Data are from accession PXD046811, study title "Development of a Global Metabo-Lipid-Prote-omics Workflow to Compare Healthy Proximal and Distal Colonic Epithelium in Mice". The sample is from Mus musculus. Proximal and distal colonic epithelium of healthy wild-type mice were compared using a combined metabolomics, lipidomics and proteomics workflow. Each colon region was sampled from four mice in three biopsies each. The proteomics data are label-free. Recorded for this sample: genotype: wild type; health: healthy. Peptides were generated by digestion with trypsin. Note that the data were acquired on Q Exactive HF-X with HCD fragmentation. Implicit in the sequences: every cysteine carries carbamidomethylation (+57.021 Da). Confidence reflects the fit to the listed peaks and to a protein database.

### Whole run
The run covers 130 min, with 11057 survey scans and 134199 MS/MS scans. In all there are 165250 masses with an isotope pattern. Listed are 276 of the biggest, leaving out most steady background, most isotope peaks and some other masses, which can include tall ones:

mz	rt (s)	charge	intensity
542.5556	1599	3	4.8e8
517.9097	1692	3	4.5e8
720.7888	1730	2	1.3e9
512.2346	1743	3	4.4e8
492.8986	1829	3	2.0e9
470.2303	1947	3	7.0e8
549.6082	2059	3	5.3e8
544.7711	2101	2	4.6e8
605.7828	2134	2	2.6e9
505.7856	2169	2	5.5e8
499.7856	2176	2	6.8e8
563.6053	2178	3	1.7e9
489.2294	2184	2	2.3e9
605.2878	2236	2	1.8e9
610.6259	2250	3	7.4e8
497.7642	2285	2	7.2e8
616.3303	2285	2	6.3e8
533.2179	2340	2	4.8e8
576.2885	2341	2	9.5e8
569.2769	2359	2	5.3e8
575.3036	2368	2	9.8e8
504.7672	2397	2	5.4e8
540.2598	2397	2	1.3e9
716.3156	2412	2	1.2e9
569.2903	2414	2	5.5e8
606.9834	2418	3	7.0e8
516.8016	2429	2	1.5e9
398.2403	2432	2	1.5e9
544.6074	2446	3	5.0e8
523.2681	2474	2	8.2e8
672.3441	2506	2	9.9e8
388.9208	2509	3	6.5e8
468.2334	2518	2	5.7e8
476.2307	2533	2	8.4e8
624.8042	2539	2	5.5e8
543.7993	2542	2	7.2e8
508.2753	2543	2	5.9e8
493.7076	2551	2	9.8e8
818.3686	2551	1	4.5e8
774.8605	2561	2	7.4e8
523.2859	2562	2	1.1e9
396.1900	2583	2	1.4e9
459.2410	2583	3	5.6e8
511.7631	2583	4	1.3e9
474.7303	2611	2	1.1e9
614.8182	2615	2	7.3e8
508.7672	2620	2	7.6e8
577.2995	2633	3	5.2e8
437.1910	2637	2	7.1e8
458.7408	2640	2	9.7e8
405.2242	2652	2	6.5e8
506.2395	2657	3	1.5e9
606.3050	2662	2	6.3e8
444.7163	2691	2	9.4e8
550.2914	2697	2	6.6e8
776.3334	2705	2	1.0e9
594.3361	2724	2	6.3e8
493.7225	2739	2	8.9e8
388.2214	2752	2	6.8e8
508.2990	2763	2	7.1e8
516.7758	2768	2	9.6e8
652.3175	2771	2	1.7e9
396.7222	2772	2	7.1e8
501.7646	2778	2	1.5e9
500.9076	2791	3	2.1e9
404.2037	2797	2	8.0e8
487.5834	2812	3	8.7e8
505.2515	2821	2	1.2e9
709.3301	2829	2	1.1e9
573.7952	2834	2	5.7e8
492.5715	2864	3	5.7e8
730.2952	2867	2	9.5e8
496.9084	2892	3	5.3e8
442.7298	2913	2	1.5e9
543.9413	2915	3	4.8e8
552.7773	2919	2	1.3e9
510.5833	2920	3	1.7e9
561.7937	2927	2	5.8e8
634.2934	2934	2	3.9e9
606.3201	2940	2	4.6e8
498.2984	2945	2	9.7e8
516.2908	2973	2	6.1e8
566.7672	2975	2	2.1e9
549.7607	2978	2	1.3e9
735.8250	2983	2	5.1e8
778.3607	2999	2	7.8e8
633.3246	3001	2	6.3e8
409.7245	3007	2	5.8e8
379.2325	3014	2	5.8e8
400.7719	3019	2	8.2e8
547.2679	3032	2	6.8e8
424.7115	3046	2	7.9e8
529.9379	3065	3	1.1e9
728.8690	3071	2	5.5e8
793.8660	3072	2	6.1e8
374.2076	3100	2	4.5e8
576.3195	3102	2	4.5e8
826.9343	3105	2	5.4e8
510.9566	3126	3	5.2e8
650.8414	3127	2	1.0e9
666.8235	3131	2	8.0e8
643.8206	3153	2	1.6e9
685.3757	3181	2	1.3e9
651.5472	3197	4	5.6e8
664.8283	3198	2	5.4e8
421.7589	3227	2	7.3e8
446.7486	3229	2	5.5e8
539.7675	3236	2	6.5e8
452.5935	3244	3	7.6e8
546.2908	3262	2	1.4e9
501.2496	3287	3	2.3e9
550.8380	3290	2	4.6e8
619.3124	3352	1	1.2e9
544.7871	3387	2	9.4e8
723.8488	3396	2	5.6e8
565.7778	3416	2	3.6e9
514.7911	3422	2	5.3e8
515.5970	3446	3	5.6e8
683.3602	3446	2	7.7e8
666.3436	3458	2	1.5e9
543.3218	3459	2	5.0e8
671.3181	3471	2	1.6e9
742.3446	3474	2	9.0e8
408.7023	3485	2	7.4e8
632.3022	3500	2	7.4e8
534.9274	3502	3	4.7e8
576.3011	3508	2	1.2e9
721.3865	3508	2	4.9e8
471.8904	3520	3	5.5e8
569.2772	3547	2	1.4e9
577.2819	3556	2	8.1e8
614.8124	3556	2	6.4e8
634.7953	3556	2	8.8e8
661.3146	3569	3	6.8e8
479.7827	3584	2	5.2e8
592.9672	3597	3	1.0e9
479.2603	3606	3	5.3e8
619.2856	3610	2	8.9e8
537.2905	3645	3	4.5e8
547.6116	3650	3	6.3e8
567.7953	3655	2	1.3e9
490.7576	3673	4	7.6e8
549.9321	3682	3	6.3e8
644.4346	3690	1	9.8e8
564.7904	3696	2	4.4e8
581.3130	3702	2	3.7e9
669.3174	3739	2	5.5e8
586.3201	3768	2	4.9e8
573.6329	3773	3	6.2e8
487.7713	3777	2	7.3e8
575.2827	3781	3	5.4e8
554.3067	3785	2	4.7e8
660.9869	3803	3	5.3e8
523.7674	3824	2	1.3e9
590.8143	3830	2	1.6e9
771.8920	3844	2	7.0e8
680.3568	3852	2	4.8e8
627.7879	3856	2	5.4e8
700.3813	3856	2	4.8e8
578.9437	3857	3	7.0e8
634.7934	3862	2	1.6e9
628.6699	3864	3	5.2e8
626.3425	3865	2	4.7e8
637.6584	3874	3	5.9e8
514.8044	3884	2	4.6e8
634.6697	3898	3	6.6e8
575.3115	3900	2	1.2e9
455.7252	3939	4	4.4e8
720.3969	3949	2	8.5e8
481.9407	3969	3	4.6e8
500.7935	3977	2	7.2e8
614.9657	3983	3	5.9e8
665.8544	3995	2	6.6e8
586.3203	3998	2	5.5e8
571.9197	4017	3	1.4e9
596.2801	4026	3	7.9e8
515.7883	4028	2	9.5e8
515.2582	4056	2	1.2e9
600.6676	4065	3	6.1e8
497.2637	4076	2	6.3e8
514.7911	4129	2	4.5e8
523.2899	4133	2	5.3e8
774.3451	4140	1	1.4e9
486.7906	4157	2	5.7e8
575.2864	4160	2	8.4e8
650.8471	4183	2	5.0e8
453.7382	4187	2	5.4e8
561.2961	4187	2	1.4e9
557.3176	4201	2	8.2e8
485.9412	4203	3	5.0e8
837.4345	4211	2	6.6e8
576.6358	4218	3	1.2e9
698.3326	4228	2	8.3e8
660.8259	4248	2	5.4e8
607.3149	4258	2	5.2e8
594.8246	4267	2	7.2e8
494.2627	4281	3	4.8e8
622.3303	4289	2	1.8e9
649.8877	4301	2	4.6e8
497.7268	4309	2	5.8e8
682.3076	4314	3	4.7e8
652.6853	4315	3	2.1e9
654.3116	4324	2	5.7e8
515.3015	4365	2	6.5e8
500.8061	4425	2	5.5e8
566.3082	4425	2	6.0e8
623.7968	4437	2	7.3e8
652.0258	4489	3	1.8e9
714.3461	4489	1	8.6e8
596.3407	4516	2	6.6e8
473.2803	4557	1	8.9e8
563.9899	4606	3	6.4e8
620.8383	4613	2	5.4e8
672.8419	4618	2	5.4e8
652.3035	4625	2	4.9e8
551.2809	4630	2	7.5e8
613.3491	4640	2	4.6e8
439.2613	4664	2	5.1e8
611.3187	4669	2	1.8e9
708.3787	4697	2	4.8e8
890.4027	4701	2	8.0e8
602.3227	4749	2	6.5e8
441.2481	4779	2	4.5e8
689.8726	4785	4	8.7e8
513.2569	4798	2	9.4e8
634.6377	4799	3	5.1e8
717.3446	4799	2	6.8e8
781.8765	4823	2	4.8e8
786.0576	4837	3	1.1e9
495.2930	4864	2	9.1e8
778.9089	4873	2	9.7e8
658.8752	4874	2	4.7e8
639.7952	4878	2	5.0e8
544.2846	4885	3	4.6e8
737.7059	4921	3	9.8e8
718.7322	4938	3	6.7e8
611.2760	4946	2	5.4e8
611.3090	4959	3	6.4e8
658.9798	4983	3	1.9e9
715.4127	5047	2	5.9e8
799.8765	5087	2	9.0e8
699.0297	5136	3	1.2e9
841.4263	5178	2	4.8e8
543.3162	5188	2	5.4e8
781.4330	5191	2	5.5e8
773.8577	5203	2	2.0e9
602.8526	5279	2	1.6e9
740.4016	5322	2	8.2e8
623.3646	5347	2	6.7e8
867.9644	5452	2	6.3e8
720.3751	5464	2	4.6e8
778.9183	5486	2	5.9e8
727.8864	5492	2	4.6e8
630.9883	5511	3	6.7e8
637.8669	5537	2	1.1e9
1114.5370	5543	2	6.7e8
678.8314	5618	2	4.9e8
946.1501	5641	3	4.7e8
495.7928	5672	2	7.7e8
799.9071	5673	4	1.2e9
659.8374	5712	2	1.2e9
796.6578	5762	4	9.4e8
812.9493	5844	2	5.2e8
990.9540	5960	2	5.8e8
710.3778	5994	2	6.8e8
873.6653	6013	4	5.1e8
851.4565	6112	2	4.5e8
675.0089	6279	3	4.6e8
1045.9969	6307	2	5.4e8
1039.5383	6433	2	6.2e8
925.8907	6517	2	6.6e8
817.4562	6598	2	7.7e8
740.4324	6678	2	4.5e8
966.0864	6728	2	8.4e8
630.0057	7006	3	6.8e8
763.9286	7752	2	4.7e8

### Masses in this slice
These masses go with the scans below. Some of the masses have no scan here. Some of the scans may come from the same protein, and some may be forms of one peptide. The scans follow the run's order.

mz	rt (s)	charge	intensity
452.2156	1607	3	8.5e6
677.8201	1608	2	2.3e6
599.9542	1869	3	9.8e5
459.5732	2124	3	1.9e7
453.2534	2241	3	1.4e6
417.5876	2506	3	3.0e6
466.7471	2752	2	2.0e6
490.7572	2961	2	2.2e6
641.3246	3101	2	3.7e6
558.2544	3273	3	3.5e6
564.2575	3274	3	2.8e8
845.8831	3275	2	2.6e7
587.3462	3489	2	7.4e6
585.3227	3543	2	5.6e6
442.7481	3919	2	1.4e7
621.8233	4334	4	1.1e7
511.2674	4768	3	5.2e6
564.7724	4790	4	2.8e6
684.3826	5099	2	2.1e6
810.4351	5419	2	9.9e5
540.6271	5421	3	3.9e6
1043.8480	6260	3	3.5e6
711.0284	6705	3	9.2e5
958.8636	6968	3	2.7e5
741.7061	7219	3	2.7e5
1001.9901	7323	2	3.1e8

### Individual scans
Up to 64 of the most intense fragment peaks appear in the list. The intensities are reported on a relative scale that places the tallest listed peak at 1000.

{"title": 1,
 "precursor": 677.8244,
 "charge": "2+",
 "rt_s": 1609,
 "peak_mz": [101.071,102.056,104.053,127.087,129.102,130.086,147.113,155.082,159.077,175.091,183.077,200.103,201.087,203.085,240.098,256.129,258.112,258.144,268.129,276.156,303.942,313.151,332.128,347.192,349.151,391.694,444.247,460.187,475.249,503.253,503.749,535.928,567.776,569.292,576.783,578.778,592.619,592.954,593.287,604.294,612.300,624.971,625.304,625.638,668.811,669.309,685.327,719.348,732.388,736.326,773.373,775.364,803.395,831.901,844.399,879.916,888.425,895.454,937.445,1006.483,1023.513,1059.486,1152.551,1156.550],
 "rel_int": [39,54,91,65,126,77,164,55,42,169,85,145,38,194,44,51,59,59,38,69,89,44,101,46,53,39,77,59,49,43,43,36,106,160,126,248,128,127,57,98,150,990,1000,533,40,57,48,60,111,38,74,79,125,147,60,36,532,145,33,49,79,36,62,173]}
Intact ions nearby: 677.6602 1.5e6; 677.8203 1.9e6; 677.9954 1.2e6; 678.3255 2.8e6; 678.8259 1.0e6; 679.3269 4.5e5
Peptide call: MAEQYKEQAEK, probability 90%
Peak annotations: Imm-Q (101.07) | Imm-E (102.06) | Imm-M (104.05) | y1-H2O (129.10) | y1-NH3 (130.09) | y1 (147.11) | a2 (175.09) | b2 (203.09) | y2-H2O (258.14) | y2 (276.16) | b3 (332.13) | y3 (347.19) | b4 (460.19) | y4 (475.25) | y8-H2O++ (503.25) | y8-NH3++ (503.75) | y9-H2O++ (567.78) | y9++ (576.78) | y5 (604.29) | y10++ (612.30) | precursor-H2O++ (668.81) | precursor-NH3++ (669.31) | y6 (732.39) | y7 (895.45) | y8-NH3 (1006.48) | y8 (1023.51) | y9 (1152.55)

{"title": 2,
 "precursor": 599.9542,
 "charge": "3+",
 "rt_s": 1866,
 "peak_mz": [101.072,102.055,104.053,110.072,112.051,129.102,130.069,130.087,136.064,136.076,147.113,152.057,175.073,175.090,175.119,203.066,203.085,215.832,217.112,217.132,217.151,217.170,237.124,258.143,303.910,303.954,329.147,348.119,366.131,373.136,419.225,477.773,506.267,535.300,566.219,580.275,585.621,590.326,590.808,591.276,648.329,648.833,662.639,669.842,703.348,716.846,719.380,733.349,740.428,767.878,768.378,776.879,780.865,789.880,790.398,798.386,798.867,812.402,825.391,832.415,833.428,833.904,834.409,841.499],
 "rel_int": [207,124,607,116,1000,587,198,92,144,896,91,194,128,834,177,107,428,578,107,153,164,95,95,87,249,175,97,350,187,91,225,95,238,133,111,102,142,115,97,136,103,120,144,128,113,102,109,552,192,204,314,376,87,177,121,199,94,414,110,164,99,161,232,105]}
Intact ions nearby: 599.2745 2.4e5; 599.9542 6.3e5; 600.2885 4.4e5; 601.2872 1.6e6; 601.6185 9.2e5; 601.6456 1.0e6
Compared with scan 1, the neutral mass is about 443.21 Da heavier. Recurring here: that scan's b2 and y1. Moved by the same mass, divided by the ion's charge: scan 1's y3 to 790.40 (y7 here), y9++ to 798.39 (y13++ here), y10++ to 833.90 (y14++ here).
Peptide call: MAEQYKEQAEK[+43.0058]GNTK, probability 90%
Peak annotations: Imm-Q (101.07) | Imm-E (102.06) | Imm-M (104.05) | y1-H2O (129.10) | y1-NH3 (130.09) | Imm-Y (136.08) | y1 (147.11) | a2 (175.09) | b2 (203.09) | AEQ internal (329.15) | y4 (419.23) | y5 (590.33) | y11++ (669.84) | y13-NH3++ (789.88) | y7 (790.40) | y13++ (798.39) | y14-NH3++ (825.39) | y14++ (833.90) | y14++ iso1 (834.41)

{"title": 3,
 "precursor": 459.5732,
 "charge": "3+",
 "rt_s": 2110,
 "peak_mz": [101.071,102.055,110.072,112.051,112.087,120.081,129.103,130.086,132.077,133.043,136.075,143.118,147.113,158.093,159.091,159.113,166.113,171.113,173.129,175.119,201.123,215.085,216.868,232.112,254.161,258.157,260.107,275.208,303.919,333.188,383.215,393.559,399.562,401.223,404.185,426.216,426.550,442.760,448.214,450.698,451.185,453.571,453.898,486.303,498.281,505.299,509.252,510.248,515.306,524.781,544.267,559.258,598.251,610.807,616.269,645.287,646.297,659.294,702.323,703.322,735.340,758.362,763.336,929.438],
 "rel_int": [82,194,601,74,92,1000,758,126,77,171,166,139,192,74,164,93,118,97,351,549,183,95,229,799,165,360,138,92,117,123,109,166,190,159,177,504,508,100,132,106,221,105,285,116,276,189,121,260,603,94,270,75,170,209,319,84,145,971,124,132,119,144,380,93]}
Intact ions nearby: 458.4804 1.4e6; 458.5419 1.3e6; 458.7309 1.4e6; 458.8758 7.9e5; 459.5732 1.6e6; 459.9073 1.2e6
Peptide call: RGN[+0.9840]EASFVPSRR, probability 98%
Peak annotations: Imm-E (102.06) | Imm-R-NH3 (112.09) | Imm-F (120.08) | y1-NH3 (158.09) | y2++ (166.11) | y1 (175.12) | y4++ (258.16) | y3-NH3 (401.22) | precursor-H2O+++ (453.57) | precursor-NH3+++ (453.90) | y4-NH3 (498.28) | y4 (515.31) | y9++ (524.78) | b6-H2O (598.25) | y11++ (610.81) | b6 (616.27) | a7 (735.34) | b7 (763.34)

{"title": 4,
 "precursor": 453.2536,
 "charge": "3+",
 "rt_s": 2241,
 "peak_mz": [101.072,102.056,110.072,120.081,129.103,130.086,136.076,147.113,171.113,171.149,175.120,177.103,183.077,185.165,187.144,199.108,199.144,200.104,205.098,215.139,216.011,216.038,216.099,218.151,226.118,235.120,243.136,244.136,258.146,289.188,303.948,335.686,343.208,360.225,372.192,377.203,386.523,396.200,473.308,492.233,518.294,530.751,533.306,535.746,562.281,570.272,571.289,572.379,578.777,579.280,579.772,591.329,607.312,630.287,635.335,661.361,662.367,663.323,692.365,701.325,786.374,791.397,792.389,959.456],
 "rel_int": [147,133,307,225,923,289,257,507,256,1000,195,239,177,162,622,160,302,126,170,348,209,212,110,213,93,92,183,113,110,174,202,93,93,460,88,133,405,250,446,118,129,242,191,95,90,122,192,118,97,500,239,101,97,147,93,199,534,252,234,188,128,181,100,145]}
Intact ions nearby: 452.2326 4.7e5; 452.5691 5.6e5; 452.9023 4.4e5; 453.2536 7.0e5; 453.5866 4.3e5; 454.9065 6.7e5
Peptide call: AQNKETNVLAAAK, probability 99%
Peak annotations: Imm-Q (101.07) | Imm-E (102.06) | y1-H2O (129.10) | y1-NH3 (130.09) | y1 (147.11) | b2-NH3 (183.08) | b2 (200.10) | y2 (218.15) | y3 (289.19) | y4 (360.23) | y5 (473.31) | b5 (571.29) | y6 (572.38) | b7 (786.37)

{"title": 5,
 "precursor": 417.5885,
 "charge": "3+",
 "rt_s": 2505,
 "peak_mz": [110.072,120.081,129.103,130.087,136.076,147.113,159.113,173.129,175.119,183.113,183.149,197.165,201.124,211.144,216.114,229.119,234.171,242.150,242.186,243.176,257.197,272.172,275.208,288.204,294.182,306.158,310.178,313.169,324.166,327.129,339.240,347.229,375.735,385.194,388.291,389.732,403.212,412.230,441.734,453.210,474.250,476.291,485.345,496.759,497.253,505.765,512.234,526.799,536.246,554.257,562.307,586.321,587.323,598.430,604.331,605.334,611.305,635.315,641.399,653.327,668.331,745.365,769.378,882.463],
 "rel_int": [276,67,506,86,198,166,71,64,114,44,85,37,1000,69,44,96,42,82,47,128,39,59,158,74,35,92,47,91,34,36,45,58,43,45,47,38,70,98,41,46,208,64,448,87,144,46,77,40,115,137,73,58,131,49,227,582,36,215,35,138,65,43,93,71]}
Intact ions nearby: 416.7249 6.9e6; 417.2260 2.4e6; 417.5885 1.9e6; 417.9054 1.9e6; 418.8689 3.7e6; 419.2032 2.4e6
Peptide call: SVHETVLPIKK, probability 99%
Peak annotations: Imm-H (110.07) | y1-H2O (129.10) | y1-NH3 (130.09) | y1 (147.11) | a2 (159.11) | y4++ (243.18) | y2-H2O (257.20) | y2 (275.21) | b3-H2O (306.16) | b3 (324.17) | PIK internal (339.24) | y3 (388.29) | b4 (453.21) | y4 (485.35) | b5-H2O (536.25) | b5 (554.26) | y5 (598.43) | b6-H2O (635.32) | b6 (653.33)
Probable co-eluting peptide: KLQLTGHAMPR, charge 3, m/z 417.91; its peaks: y1 (175.12) | b2 (242.19) | y2 (272.17) | y3 (403.21) | y4 (474.25) | y5 (611.31) | b6 (641.40) | y6 (668.33) | y7 (769.38) | y8 (882.46)

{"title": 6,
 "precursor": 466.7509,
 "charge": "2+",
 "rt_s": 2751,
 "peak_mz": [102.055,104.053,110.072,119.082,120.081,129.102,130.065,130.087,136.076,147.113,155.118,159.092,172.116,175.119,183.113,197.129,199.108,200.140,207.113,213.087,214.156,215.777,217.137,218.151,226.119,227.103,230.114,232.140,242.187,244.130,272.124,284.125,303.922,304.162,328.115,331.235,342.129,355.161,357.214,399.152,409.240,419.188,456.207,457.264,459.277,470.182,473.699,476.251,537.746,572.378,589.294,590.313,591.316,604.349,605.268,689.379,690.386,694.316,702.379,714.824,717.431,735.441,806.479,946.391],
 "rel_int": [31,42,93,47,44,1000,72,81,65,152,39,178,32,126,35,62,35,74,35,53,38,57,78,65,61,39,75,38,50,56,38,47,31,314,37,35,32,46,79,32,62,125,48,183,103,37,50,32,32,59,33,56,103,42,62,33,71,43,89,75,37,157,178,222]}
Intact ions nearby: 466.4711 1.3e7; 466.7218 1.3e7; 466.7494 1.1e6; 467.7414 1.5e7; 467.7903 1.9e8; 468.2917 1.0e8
Peptide call: KDAQAFPR, probability 50% / RGECVLAK, probability 10% / something else, probability 40%
Peak annotations (top candidate): Imm-F (120.08) | y1 (175.12) | b2-H2O (226.12) | b2-NH3 (227.10) | b2 (244.13) | y6 (689.38)

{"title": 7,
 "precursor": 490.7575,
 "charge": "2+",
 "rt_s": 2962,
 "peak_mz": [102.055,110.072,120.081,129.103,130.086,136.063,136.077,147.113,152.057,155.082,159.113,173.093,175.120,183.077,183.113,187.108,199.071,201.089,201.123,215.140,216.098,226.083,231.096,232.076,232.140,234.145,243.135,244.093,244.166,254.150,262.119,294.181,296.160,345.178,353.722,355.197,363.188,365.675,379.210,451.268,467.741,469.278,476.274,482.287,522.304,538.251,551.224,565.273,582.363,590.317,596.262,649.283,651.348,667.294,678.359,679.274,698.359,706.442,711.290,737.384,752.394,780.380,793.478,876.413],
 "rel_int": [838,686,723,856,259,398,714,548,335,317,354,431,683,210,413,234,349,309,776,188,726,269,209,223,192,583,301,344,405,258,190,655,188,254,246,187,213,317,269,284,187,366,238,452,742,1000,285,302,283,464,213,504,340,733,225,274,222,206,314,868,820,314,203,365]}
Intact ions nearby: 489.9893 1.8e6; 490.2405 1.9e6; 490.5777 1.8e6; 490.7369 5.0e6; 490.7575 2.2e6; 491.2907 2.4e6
Peptide call: EVTEAYLR, probability 99%
Peak annotations: a1 (102.06) | Imm-Y (136.08) | y1 (175.12) | a2 (201.12) | y3 (451.27) | y4 (522.30) | y5 (651.35) | y6 (752.39)
Probable co-eluting peptide: NEFNLESK, charge 2, m/z 490.74; its peaks: y1 (147.11) | y2 (234.15) | b2 (244.09) | y3 (363.19) | y4 (476.27) | y5 (590.32) | y6 (737.38)

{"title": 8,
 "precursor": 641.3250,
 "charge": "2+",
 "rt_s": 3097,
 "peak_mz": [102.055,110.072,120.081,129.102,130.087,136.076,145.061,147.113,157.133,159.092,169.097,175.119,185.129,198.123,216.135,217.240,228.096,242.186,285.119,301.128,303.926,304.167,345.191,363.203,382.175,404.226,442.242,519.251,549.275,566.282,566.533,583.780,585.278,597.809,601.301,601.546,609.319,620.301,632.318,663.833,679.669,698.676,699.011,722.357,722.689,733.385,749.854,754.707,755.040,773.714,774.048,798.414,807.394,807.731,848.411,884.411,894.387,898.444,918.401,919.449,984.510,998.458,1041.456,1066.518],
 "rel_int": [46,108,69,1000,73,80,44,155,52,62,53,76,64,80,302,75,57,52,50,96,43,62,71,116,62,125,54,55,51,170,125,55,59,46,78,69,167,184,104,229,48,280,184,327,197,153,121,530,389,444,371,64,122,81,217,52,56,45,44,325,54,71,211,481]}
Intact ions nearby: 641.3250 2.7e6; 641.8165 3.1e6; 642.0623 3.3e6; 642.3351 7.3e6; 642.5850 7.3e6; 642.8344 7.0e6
Peptide call: SKFADLTDAASR, probability 99%
Peak annotations: Imm-F (120.08) | y1 (175.12) | b2-H2O (198.12) | b2 (216.14) | b3-H2O (345.19) | b3 (363.20) | y4 (404.23) | y5 (519.25) | y11++ (597.81) | y6 (620.30) | precursor-H2O++ (632.32) | y7 (733.39) | y8 (848.41) | y9 (919.45) | y10 (1066.52)

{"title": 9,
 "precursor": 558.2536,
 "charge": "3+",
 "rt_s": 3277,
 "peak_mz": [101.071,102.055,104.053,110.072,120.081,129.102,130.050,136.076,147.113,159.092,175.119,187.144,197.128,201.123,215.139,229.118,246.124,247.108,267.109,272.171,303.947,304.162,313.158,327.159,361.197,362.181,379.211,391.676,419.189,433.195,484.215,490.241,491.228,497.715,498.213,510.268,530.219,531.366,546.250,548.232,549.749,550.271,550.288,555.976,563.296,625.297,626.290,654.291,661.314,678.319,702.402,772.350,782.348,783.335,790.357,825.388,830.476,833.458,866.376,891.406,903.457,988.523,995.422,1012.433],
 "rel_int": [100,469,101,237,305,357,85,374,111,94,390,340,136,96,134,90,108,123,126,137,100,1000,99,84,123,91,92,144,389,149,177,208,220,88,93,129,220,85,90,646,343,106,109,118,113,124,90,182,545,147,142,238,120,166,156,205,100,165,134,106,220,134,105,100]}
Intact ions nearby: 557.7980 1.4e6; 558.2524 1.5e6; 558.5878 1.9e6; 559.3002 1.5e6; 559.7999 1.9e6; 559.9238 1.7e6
Peptide call: QLHEYE[-18.0106]TELEDER, probability 75% / QLHEYET[-18.0106]ELEDER, probability 5% / QLHE[-18.0106]YETELEDER, probability 5%
Peak annotations (top candidate): a1 (101.07) | Imm-E (102.06) | Imm-H (110.07) | Imm-Y (136.08) | y1 (175.12) | HE internal (267.11) | y2 (304.16) | b5-H2O++ (327.16) | b3-H2O (361.20) | b3-NH3 (362.18) | b3 (379.21) | b6++ (391.68) | y3 (419.19) | b7-H2O++ (433.20) | b4-H2O (490.24) | b4-NH3 (491.23) | b8-H2O++ (497.72) | b8-NH3++ (498.21) | y4-H2O (530.22) | y4 (548.23) | b5-NH3 (654.29) | y5 (661.31) | y6-H2O (772.35) | b6 (782.35) | y6 (790.36) | b7-NH3 (866.38) | y7 (891.41) | b8 (1012.43)

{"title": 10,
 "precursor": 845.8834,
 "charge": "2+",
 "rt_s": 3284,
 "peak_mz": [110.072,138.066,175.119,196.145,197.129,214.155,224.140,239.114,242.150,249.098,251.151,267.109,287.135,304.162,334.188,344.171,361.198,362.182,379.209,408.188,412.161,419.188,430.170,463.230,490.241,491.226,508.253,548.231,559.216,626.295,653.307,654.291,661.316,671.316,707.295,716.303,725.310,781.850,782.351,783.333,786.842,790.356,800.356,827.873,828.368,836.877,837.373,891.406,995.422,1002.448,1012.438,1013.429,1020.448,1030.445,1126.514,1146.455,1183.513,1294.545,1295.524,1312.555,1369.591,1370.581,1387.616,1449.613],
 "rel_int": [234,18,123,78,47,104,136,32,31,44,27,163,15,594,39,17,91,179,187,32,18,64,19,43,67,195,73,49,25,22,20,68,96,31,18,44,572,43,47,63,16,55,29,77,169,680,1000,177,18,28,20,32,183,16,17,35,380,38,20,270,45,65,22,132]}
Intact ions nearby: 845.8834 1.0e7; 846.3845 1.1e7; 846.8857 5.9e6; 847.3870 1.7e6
Peptide call: QLHEYETELEDER, probability 99%
Peak annotations: Imm-H (110.07) | y1 (175.12) | a2 (214.16) | b2-H2O (224.14) | HE-CO internal (239.11) | b2 (242.15) | HE-H2O internal (249.10) | LH internal (251.15) | HE internal (267.11) | y2-NH3 (287.14) | y2 (304.16) | b3-H2O (361.20) | b3-NH3 (362.18) | b3 (379.21) | HEY-H2O internal (412.16) | y3 (419.19) | HEY internal (430.17) | b4-H2O (490.24) | b4-NH3 (491.23) | b4 (508.25) | y4 (548.23) | HEYE internal (559.22) | b5-H2O (653.31) | b5-NH3 (654.29) | y5 (661.32) | b5 (671.32) | y11-H2O++ (716.30) | y11++ (725.31) | y12++ (781.85) | b6-H2O (782.35) | b6-NH3 (783.33) | y6 (790.36) | b6 (800.36) | precursor-H2O++ (836.88) | precursor-NH3++ (837.37) | y7 (891.41) | a8 (1002.45) | b8-H2O (1012.44) | b8-NH3 (1013.43) | y8 (1020.45) | b8 (1030.45) | b9-NH3 (1126.51) | y9 (1183.51) | y10-H2O (1294.55) | y10-NH3 (1295.52) | y10 (1312.56) | b11-H2O (1369.59) | b11-NH3 (1370.58) | y11 (1449.61)

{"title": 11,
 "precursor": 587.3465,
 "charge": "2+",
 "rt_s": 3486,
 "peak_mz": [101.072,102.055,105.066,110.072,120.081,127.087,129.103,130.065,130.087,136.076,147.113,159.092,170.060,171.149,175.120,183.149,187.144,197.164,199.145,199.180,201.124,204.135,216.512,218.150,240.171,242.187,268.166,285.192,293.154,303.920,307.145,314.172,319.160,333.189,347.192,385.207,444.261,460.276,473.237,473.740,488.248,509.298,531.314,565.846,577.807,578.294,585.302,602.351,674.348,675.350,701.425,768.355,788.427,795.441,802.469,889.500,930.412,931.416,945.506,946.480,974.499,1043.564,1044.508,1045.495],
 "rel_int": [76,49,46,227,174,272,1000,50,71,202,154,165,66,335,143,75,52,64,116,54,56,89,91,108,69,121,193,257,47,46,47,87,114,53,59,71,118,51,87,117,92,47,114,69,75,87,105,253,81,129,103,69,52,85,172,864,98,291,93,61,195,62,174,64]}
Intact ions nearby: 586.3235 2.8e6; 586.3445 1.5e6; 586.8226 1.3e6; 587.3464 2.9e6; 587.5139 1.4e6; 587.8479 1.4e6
Peptide call: [+43.0058]-LKSTVAALEAK, probability 50% / LK[+43.0058]STVAALEAK, probability 35% / something else, probability 15%
Peak annotations (top candidate): Imm-E (102.06) | a1 (129.10) | y1-NH3 (130.09) | y1 (147.11) | y2-NH3 (201.12) | y2 (218.15) | b2-NH3 (268.17) | b2 (285.19) | ALE internal (314.17) | y3 (347.19) | AALE internal (385.21) | y4 (460.28) | y10++ (509.30) | y5 (531.31) | y6 (602.35) | y7 (701.43) | y8 (802.47) | y9 (889.50)

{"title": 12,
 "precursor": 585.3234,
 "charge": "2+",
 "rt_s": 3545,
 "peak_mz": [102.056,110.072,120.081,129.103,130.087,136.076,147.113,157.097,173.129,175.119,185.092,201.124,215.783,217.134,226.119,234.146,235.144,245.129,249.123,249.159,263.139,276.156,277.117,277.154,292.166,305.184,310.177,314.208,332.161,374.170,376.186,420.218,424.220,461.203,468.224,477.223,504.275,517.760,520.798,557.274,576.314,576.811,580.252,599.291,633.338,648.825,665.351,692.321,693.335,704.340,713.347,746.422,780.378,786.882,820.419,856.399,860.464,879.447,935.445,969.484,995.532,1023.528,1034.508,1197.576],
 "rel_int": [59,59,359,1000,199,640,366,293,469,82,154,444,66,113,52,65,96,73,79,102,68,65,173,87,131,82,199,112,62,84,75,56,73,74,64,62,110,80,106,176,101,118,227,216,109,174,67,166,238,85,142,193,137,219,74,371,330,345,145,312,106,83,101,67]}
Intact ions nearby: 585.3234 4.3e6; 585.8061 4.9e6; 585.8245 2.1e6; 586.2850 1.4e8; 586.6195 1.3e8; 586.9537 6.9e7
Peptide call: ERFTVLNYK, probability 90%
Peak annotations: a1 (102.06) | Imm-F (120.08) | y1-H2O (129.10) | y1-NH3 (130.09) | Imm-Y (136.08) | y1 (147.11) | y2-H2O (292.17) | y2 (310.18) | TVL internal (314.21) | y3 (424.22) | y8++ (520.80) | precursor-H2O++ (576.31) | precursor-NH3++ (576.81) | b5 (633.34) | b6 (746.42) | b7 (860.46) | a8 (995.53) | b8 (1023.53)
Probable co-eluting peptide: SPFEVYVDKSQGDASK, charge 3, m/z 586.28; its peaks: b2 (185.09) | y2 (234.15) | y3 (305.18) | b3 (332.16) | b4 (461.20) | y7 (692.32) | y8 (820.42) | y9 (935.45) | y10 (1034.51) | y11 (1197.58)

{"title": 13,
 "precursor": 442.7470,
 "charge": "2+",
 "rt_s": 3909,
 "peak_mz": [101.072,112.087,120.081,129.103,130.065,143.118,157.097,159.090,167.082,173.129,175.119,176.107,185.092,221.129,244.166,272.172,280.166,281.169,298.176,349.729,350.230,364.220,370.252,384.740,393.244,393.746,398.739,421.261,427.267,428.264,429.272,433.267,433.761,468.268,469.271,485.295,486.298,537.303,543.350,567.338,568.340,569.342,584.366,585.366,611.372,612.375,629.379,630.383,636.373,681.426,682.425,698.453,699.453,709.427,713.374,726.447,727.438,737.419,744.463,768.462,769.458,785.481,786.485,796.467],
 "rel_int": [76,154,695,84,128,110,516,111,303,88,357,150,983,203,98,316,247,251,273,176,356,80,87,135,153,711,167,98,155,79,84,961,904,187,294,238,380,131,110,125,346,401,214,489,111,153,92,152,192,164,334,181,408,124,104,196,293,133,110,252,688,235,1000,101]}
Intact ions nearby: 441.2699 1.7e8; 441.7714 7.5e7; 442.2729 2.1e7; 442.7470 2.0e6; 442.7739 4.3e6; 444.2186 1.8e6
Peptide call: FTVLNYK, probability 90%
Peak annotations: Imm-F (120.08) | y1-H2O (129.10) | a2 (221.13) | y4 (537.30) | y5 (636.37) | y6 (737.42)

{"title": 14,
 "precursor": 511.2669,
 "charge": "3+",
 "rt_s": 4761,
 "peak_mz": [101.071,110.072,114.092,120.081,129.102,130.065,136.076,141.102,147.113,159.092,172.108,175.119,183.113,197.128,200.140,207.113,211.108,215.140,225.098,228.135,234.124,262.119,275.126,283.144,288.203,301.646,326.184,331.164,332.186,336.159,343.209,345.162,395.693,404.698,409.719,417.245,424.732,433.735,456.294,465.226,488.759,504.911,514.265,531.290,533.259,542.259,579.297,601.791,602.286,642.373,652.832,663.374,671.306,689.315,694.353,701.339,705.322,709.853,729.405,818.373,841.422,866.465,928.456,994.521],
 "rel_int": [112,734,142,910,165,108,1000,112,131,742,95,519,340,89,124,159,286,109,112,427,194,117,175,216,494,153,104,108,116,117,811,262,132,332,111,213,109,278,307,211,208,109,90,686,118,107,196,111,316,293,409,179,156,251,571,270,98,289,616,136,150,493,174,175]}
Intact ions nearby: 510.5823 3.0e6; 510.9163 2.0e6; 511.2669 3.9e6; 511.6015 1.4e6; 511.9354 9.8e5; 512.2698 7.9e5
Peptide call: LNFYQHSWLPAR, probability 99%
Peak annotations: Imm-Q (101.07) | Imm-H (110.07) | Imm-F (120.08) | Imm-Y (136.08) | Imm-W (159.09) | y3++ (172.11) | y1 (175.12) | a2 (200.14) | b2-NH3 (211.11) | HS internal (225.10) | b2 (228.14) | NF-CO internal (234.12) | NF internal (262.12) | y3-NH3 (326.18) | y3 (343.21) | y7-H2O++ (424.73) | y7++ (433.74) | y4 (456.29) | y8-H2O++ (488.76) | y9++ (579.30) | y5 (642.37) | y10++ (652.83) | y11-NH3++ (701.34) | y11++ (709.85) | y6 (729.41) | y7 (866.47) | y8 (994.52)

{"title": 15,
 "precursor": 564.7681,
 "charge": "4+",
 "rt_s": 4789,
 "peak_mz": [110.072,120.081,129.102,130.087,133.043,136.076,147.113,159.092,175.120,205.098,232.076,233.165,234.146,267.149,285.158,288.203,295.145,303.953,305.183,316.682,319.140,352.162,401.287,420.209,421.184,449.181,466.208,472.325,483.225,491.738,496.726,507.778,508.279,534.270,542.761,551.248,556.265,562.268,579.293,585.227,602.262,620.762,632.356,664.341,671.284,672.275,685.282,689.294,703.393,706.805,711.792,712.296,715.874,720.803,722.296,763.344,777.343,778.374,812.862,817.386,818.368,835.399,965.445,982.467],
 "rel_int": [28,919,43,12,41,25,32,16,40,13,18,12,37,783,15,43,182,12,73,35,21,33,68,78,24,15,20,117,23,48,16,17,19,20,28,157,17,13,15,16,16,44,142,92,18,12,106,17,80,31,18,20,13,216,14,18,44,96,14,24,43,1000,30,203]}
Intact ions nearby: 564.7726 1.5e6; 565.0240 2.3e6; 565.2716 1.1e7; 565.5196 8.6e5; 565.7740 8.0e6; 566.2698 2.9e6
Peptide call: IGTHNGTFHCDEALACALLR, probability 90%
Peak annotations: Imm-H (110.07) | Imm-F (120.08) | Imm-C(cam) (133.04) | y1 (175.12) | y2 (288.20) | y5++ (316.68) | y3 (401.29) | y4 (472.33) | b6-H2O (562.27) | b11++ (620.76) | y5 (632.36) | b12++ (685.28) | y6 (703.39) | b13-H2O++ (711.79) | b13-H2O++ iso1 (712.30) | b13++ (720.80) | b14++ (777.34) | b15++ (812.86)
Probable co-eluting peptide: FFGNLMDASK, charge 2, m/z 565.27; its peaks: y1 (147.11) | y2 (234.15) | b2 (295.15) | y3 (305.18) | y4 (420.21) | b4 (466.21) | y5 (551.25) | b5 (579.29) | y7 (778.37) | y8 (835.40) | y9 (982.47)

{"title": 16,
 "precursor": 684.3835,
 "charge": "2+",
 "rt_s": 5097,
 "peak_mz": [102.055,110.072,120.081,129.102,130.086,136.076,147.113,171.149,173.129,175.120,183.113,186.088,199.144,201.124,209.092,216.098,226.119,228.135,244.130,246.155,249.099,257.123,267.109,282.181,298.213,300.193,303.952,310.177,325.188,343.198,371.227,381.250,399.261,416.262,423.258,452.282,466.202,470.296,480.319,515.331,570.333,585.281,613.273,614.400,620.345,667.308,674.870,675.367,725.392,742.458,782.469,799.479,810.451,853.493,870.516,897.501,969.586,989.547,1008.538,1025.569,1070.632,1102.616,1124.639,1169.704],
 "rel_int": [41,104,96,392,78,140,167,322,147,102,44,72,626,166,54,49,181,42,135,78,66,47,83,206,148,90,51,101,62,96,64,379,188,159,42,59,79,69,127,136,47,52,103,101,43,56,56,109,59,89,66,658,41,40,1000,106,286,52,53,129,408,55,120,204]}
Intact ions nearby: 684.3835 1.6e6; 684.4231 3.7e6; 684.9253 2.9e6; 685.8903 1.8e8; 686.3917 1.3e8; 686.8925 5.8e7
Peptide call: DKVQDVLFLYK, probability 99%
Peak annotations: Imm-F (120.08) | y1-H2O (129.10) | y1-NH3 (130.09) | Imm-Y (136.08) | y1 (147.11) | b2-H2O (226.12) | b2 (244.13) | y2 (310.18) | b3-H2O (325.19) | b3 (343.20) | y3 (423.26) | y4 (570.33) | y7 (897.50) | y8-NH3 (1008.54) | y8 (1025.57) | y9 (1124.64)
Probable co-eluting peptide: VVVTVAGQVVGLAR, charge 2, m/z 684.42; its peaks: y1 (175.12) | b2 (199.14) | y2 (246.16) | b3 (298.21) | b4 (399.26) | y4 (416.26) | y5 (515.33) | y6 (614.40) | y7 (742.46) | y8 (799.48) | y9 (870.52) | y10 (969.59) | y11 (1070.63) | y12 (1169.70)

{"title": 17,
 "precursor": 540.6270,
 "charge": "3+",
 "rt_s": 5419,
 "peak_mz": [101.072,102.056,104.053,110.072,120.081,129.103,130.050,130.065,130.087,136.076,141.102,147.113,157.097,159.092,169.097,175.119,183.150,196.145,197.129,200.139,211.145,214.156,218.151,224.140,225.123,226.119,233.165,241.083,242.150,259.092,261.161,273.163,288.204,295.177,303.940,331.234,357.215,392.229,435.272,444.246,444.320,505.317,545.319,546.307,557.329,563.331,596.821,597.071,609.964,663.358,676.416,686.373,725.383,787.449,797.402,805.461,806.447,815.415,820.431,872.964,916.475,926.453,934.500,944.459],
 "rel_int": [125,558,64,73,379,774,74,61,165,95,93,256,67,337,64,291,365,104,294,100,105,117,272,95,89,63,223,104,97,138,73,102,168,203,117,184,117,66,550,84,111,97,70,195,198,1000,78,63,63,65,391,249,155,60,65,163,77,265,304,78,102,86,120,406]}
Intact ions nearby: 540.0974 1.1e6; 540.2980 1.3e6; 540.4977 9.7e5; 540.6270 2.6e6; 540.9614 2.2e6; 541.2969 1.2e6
Peptide call: KVESLEEEIQFLR, probability 99%
Peak annotations: Imm-Q (101.07) | Imm-E (102.06) | Imm-F (120.08) | y1 (175.12) | b2-NH3 (211.15) | IQ-CO internal (214.16) | FL-CO internal (233.17) | EE-H2O internal (241.08) | IQ internal (242.15) | EE internal (259.09) | FL internal (261.16) | y2 (288.20) | b3 (357.22) | y3 (435.27) | b4 (444.25) | y4-H2O (545.32) | y4-NH3 (546.31) | b5 (557.33) | y4 (563.33) | y5 (676.42) | b6 (686.37) | y6-H2O (787.45) | b7-H2O (797.40) | y6 (805.46) | b7 (815.42) | b8-H2O (926.45) | y7 (934.50) | b8 (944.46)

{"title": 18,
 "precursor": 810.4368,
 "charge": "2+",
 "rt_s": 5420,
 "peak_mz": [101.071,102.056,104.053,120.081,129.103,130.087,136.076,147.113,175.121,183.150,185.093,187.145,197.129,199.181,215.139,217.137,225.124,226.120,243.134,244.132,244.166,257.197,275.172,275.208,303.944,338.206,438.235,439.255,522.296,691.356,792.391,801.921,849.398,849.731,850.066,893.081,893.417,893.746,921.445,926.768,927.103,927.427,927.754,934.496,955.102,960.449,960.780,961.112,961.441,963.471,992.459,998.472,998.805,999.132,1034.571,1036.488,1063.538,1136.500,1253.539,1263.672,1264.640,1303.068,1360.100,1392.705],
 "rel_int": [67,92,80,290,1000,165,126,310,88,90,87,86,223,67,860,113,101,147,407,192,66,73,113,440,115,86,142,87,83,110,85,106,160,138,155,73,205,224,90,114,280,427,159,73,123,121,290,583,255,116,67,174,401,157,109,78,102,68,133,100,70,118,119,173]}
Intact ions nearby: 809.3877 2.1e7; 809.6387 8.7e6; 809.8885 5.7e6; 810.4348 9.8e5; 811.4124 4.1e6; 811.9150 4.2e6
Peptide call: KVESLEEEIQFLR, probability 90%
Peak annotations: Imm-Q (101.07) | Imm-E (102.06) | Imm-F (120.08) | y1 (175.12) | precursor-NH3++ (801.92) | b8-NH3 (927.43) | y7 (934.50) | y8 (1063.54) | y10 (1263.67) | y11 (1392.71)

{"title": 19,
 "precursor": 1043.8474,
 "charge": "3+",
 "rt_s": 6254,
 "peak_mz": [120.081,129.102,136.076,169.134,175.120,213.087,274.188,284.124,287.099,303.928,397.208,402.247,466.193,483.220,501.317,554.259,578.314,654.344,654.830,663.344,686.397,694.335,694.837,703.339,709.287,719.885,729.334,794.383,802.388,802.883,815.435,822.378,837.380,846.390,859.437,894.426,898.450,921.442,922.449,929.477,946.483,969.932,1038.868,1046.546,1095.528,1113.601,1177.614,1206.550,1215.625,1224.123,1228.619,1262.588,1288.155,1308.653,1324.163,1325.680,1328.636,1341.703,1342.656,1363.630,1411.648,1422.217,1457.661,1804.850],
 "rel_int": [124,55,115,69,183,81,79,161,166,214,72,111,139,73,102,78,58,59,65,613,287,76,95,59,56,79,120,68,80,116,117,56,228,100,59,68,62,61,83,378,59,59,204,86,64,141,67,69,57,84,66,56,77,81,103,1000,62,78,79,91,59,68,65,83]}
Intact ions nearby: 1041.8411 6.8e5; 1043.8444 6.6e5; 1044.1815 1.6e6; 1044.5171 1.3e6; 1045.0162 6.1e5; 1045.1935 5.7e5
Peptide call: N[+0.9840]GNPVAENFRVEEFSLPDALNEGQVQVR, probability 70% / NGN[+0.9840]PVAENFRVEEFSLPDALNEGQVQVR, probability 25%
Peak annotations (top candidate): Imm-F (120.08) | y1 (175.12) | PD internal (213.09) | y2 (274.19) | PDA internal (284.12) | b3 (287.10) | PVAE internal (397.21) | y3 (402.25) | b5-NH3 (466.19) | b5 (483.22) | y4 (501.32) | b6 (554.26) | y12-H2O++ (654.34) | y12-NH3++ (654.83) | y12++ (663.34) | y6 (686.40) | y13++ (719.89) | b13++ (729.33) | b14++ (802.88) | y7 (815.44) | b15-H2O++ (837.38) | b15++ (846.39) | b16-NH3++ (894.43) | y8 (929.48) | y10 (1113.60) | y21-NH3++ (1215.63) | y21++ (1224.12) | y11 (1228.62) | y12-NH3 (1308.65) | y23++ (1324.16) | y12 (1325.68) | b12 (1328.64) | y25++ (1422.22) | b13 (1457.66) | b16 (1804.85)

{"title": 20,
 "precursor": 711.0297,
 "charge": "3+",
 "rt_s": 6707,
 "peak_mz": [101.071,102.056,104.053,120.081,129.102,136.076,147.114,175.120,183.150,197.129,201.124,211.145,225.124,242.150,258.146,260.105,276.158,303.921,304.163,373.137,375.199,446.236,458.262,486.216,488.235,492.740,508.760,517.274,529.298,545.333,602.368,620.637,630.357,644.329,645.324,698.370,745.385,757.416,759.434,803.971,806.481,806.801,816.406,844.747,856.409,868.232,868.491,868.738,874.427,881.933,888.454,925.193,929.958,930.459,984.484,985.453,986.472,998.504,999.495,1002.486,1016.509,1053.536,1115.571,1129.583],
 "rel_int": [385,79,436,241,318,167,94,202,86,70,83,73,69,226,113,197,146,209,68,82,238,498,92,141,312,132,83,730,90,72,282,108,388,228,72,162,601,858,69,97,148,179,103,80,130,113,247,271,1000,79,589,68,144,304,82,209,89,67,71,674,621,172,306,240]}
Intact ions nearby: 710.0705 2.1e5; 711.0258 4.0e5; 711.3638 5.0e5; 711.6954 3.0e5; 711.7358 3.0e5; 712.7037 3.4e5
Peptide call: KSLEADLMQLQEDLAAAER, probability 99%
Peak annotations: Imm-Q (101.07) | Imm-E (102.06) | Imm-M (104.05) | y1 (175.12) | SL internal (201.12) | QL internal (242.15) | MQ internal (260.11) | y2 (304.16) | QED internal (373.14) | y3 (375.20) | y4 (446.24) | b4 (458.26) | y9-H2O++ (492.74) | b9++ (508.76) | y5 (517.27) | b5 (529.30) | y6 (630.36) | b6 (644.33) | y7 (745.39) | b7 (757.42) | y8-H2O (856.41) | y8 (874.43) | b8 (888.45) | y9-H2O (984.48) | y9-NH3 (985.45) | b9-H2O (998.50) | y9 (1002.49) | b9 (1016.51) | y10 (1115.57)

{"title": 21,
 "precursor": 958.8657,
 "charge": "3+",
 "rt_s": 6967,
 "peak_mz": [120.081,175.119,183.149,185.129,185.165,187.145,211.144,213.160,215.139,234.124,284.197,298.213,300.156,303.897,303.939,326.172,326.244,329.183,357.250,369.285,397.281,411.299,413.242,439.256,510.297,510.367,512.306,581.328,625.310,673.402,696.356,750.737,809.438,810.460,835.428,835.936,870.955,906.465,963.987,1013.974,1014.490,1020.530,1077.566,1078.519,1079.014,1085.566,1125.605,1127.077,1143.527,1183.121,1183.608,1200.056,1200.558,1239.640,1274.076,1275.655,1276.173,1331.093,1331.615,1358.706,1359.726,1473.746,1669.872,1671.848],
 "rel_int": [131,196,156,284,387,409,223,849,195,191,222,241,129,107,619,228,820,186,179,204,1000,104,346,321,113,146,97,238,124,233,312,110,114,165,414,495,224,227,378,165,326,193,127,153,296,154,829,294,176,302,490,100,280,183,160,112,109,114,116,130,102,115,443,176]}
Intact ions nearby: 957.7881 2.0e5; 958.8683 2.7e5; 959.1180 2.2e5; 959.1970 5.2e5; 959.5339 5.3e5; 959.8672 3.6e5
Peptide call: LVLAIDPLLDAAPVDTTAFQHGSLLQR, probability 99%
Peak annotations: Imm-F (120.08) | y1 (175.12) | PL-CO internal (183.15) | LA internal (185.13) | a2 (185.17) | PL internal (211.14) | b2 (213.16) | VLA internal (284.20) | LAI internal (298.21) | AID internal (300.16) | IDP internal (326.17) | b3 (326.24) | a4 (369.29) | b4 (397.28) | LAID internal (413.24) | IDPL internal (439.26) | PLLDA internal (510.30) | b5 (510.37) | PLLDAA internal (581.33) | y6 (673.40) | y7 (810.46) | y15++ (835.43) | y15++ iso1 (835.94) | y16++ (870.96) | y17++ (906.47) | y18++ (963.99) | y19++ (1020.53) | y21++ (1125.61) | y22++ (1183.12) | y23++ (1239.64) | y12 (1358.71) | y13 (1473.75) | y15 (1669.87)

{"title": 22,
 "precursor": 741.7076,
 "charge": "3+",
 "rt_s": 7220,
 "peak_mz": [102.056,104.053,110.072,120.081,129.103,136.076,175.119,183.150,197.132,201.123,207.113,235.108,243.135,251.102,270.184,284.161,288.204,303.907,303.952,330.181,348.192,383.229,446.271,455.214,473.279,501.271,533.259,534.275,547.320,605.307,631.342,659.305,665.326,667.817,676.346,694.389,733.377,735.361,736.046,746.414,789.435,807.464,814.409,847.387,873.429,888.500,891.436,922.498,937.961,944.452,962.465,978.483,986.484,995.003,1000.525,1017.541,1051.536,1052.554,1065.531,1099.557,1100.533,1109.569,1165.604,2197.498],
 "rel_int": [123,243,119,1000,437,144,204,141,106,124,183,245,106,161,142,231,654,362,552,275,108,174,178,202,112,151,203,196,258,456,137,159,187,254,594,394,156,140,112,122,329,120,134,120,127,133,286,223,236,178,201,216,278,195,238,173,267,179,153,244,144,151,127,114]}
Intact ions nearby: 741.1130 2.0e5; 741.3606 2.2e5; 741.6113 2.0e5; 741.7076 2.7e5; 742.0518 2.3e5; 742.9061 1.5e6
Peptide call: FSILNSQHMFEVLAAMDLR selected as M+1, probability 95%
Peak annotations: Imm-E (102.06) | Imm-M (104.05) | Imm-H (110.07) | Imm-F (120.08) | y1 (175.12) | SI internal (201.12) | a2 (207.11) | b2 (235.11) | y2 (288.20) | b3-H2O (330.18) | b3 (348.19) | y4 (534.28) | y5 (605.31) | b11++ (667.82) | y6 (676.35) | y7 (789.44) | y8 (888.50) | y16++ (937.96) | y9-NH3 (1000.53) | y9 (1017.54)

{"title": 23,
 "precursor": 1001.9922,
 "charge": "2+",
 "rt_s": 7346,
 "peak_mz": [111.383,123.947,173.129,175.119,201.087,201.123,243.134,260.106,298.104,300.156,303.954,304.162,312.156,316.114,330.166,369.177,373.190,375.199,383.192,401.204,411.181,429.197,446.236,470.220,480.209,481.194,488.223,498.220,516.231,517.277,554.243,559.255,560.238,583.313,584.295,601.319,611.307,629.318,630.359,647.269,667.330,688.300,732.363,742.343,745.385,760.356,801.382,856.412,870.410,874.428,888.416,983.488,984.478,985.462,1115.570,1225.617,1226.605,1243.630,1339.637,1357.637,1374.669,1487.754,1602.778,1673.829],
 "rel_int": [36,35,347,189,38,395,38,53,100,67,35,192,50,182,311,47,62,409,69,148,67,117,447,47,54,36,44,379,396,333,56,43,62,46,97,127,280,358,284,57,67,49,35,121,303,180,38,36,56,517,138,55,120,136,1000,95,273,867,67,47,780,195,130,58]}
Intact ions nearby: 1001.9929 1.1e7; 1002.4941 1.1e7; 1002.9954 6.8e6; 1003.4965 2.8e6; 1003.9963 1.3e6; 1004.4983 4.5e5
Relative to scan 20, the neutral mass is about 128.10 Da lighter. The peaks in common include that scan's y2, y3, y4, y5, y6, y7, y8 and y10. Moved by the same mass: scan 20's b4 to 330.17 (b3 here), b5 to 401.20 (b4 here), b6 to 516.23 (b5 here), b7 to 629.32 (b6 here), b8 to 760.36 (b7 here).
Peptide call: SLEADLMQLQEDLAAAER, probability 99%
Peak annotations: a2 (173.13) | y1 (175.12) | EA internal (201.09) | b2 (201.12) | LE internal (243.13) | MQ internal (260.11) | EAD-H2O internal (298.10) | ADL internal (300.16) | y2 (304.16) | b3-H2O (312.16) | EAD internal (316.11) | b3 (330.17) | LMQ internal (373.19) | y3 (375.20) | b4-H2O (383.19) | b4 (401.20) | LEAD internal (429.20) | y4 (446.24) | b5-H2O (498.22) | b5 (516.23) | y5 (517.28) | a6 (601.32) | b6-H2O (611.31) | b6 (629.32) | y6 (630.36) | a7 (732.36) | b7-H2O (742.34) | y7 (745.39) | b7 (760.36) | y8-H2O (856.41) | b8-H2O (870.41) | y8 (874.43) | b8 (888.42) | b9-H2O (983.49) | b9-NH3 (984.48) | y9-NH3 (985.46) | y10 (1115.57) | y11-H2O (1225.62) | y11-NH3 (1226.61) | y11 (1243.63) | y12-NH3 (1357.64) | y12 (1374.67) | y13 (1487.75) | y14 (1602.78) | y15 (1673.83)

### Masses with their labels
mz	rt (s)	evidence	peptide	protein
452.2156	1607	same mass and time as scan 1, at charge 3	MAEQYKEQAEK	Myh11
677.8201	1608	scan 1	MAEQYKEQAEK	Myh11
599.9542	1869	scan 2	MAEQYKEQAEK[+43.0058]GNTK	Myh11
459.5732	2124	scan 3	RGN[+0.9840]EASFVPSRR	Myh11
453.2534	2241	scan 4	AQNKETNVLAAAK	Slk
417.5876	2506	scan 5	SVHETVLPIKK	Mecp2
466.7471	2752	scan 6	KDAQAFPR (uncertain)	Pyroxd2, if the peptide is right
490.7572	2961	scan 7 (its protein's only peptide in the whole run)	EVTEAYLR	Acot7 (rests on one peptide)
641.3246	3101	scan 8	SKFADLTDAASR	Gfap
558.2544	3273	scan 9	QLHEYE[-18.0106]TELEDER (site uncertain)	Myh11
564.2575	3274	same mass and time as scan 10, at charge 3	QLHEYETELEDER	Myh11
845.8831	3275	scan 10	QLHEYETELEDER	Myh11
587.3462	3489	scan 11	[+43.0058]-LKSTVAALEAK (site uncertain)	Myh11
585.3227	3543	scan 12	ERFTVLNYK	Ptgr2
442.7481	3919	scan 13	FTVLNYK	Ptgr2
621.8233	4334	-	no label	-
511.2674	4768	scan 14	LNFYQHSWLPAR	Myg1
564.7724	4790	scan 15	IGTHNGTFHCDEALACALLR	Myg1
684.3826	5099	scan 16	DKVQDVLFLYK	Fam234a
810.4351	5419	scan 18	KVESLEEEIQFLR	Gfap
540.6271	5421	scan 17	KVESLEEEIQFLR	Gfap
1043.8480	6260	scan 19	N[+0.9840]GNPVAENFRVEEFSLPDALNEGQVQVR (site uncertain)	Ptgr2
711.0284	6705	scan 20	KSLEADLMQLQEDLAAAER	Myh11
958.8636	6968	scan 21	LVLAIDPLLDAAPVDTTAFQHGSLLQR	Pyroxd2
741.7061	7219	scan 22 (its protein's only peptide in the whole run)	FSILNSQHMFEVLAAMDLR selected as M+1	Fastkd2 (rests on one peptide)
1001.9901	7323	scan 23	SLEADLMQLQEDLAAAER	Myh11

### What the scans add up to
- Scans 1, 2, 3, 9, 10, 11, 20 and 23: 7 peptides of Myosin-11 (Myh11, O08638). These scans cover residues 1597-1609, 1683-1701, 1812-1822, 1864-1878 and 1930-1941 of its 1972 residues.
- Scans 8, 17 and 18: 2 peptides of Glial fibrillary acidic protein (Gfap, P03995). These scans cover residues 186-198 and 256-267 of its 430 residues.
- Scans 12, 13 and 19: 3 peptides of Prostaglandin reductase 2 (Ptgr2, Q8VDQ1). These scans cover residues 15-42 and 285-293 of its 351 residues.
- Scans 14 and 15: 2 peptides of MYG1 exonuclease (Myg1, Q9JK81). These scans cover residues 46-65 and 231-242 of its 380 residues.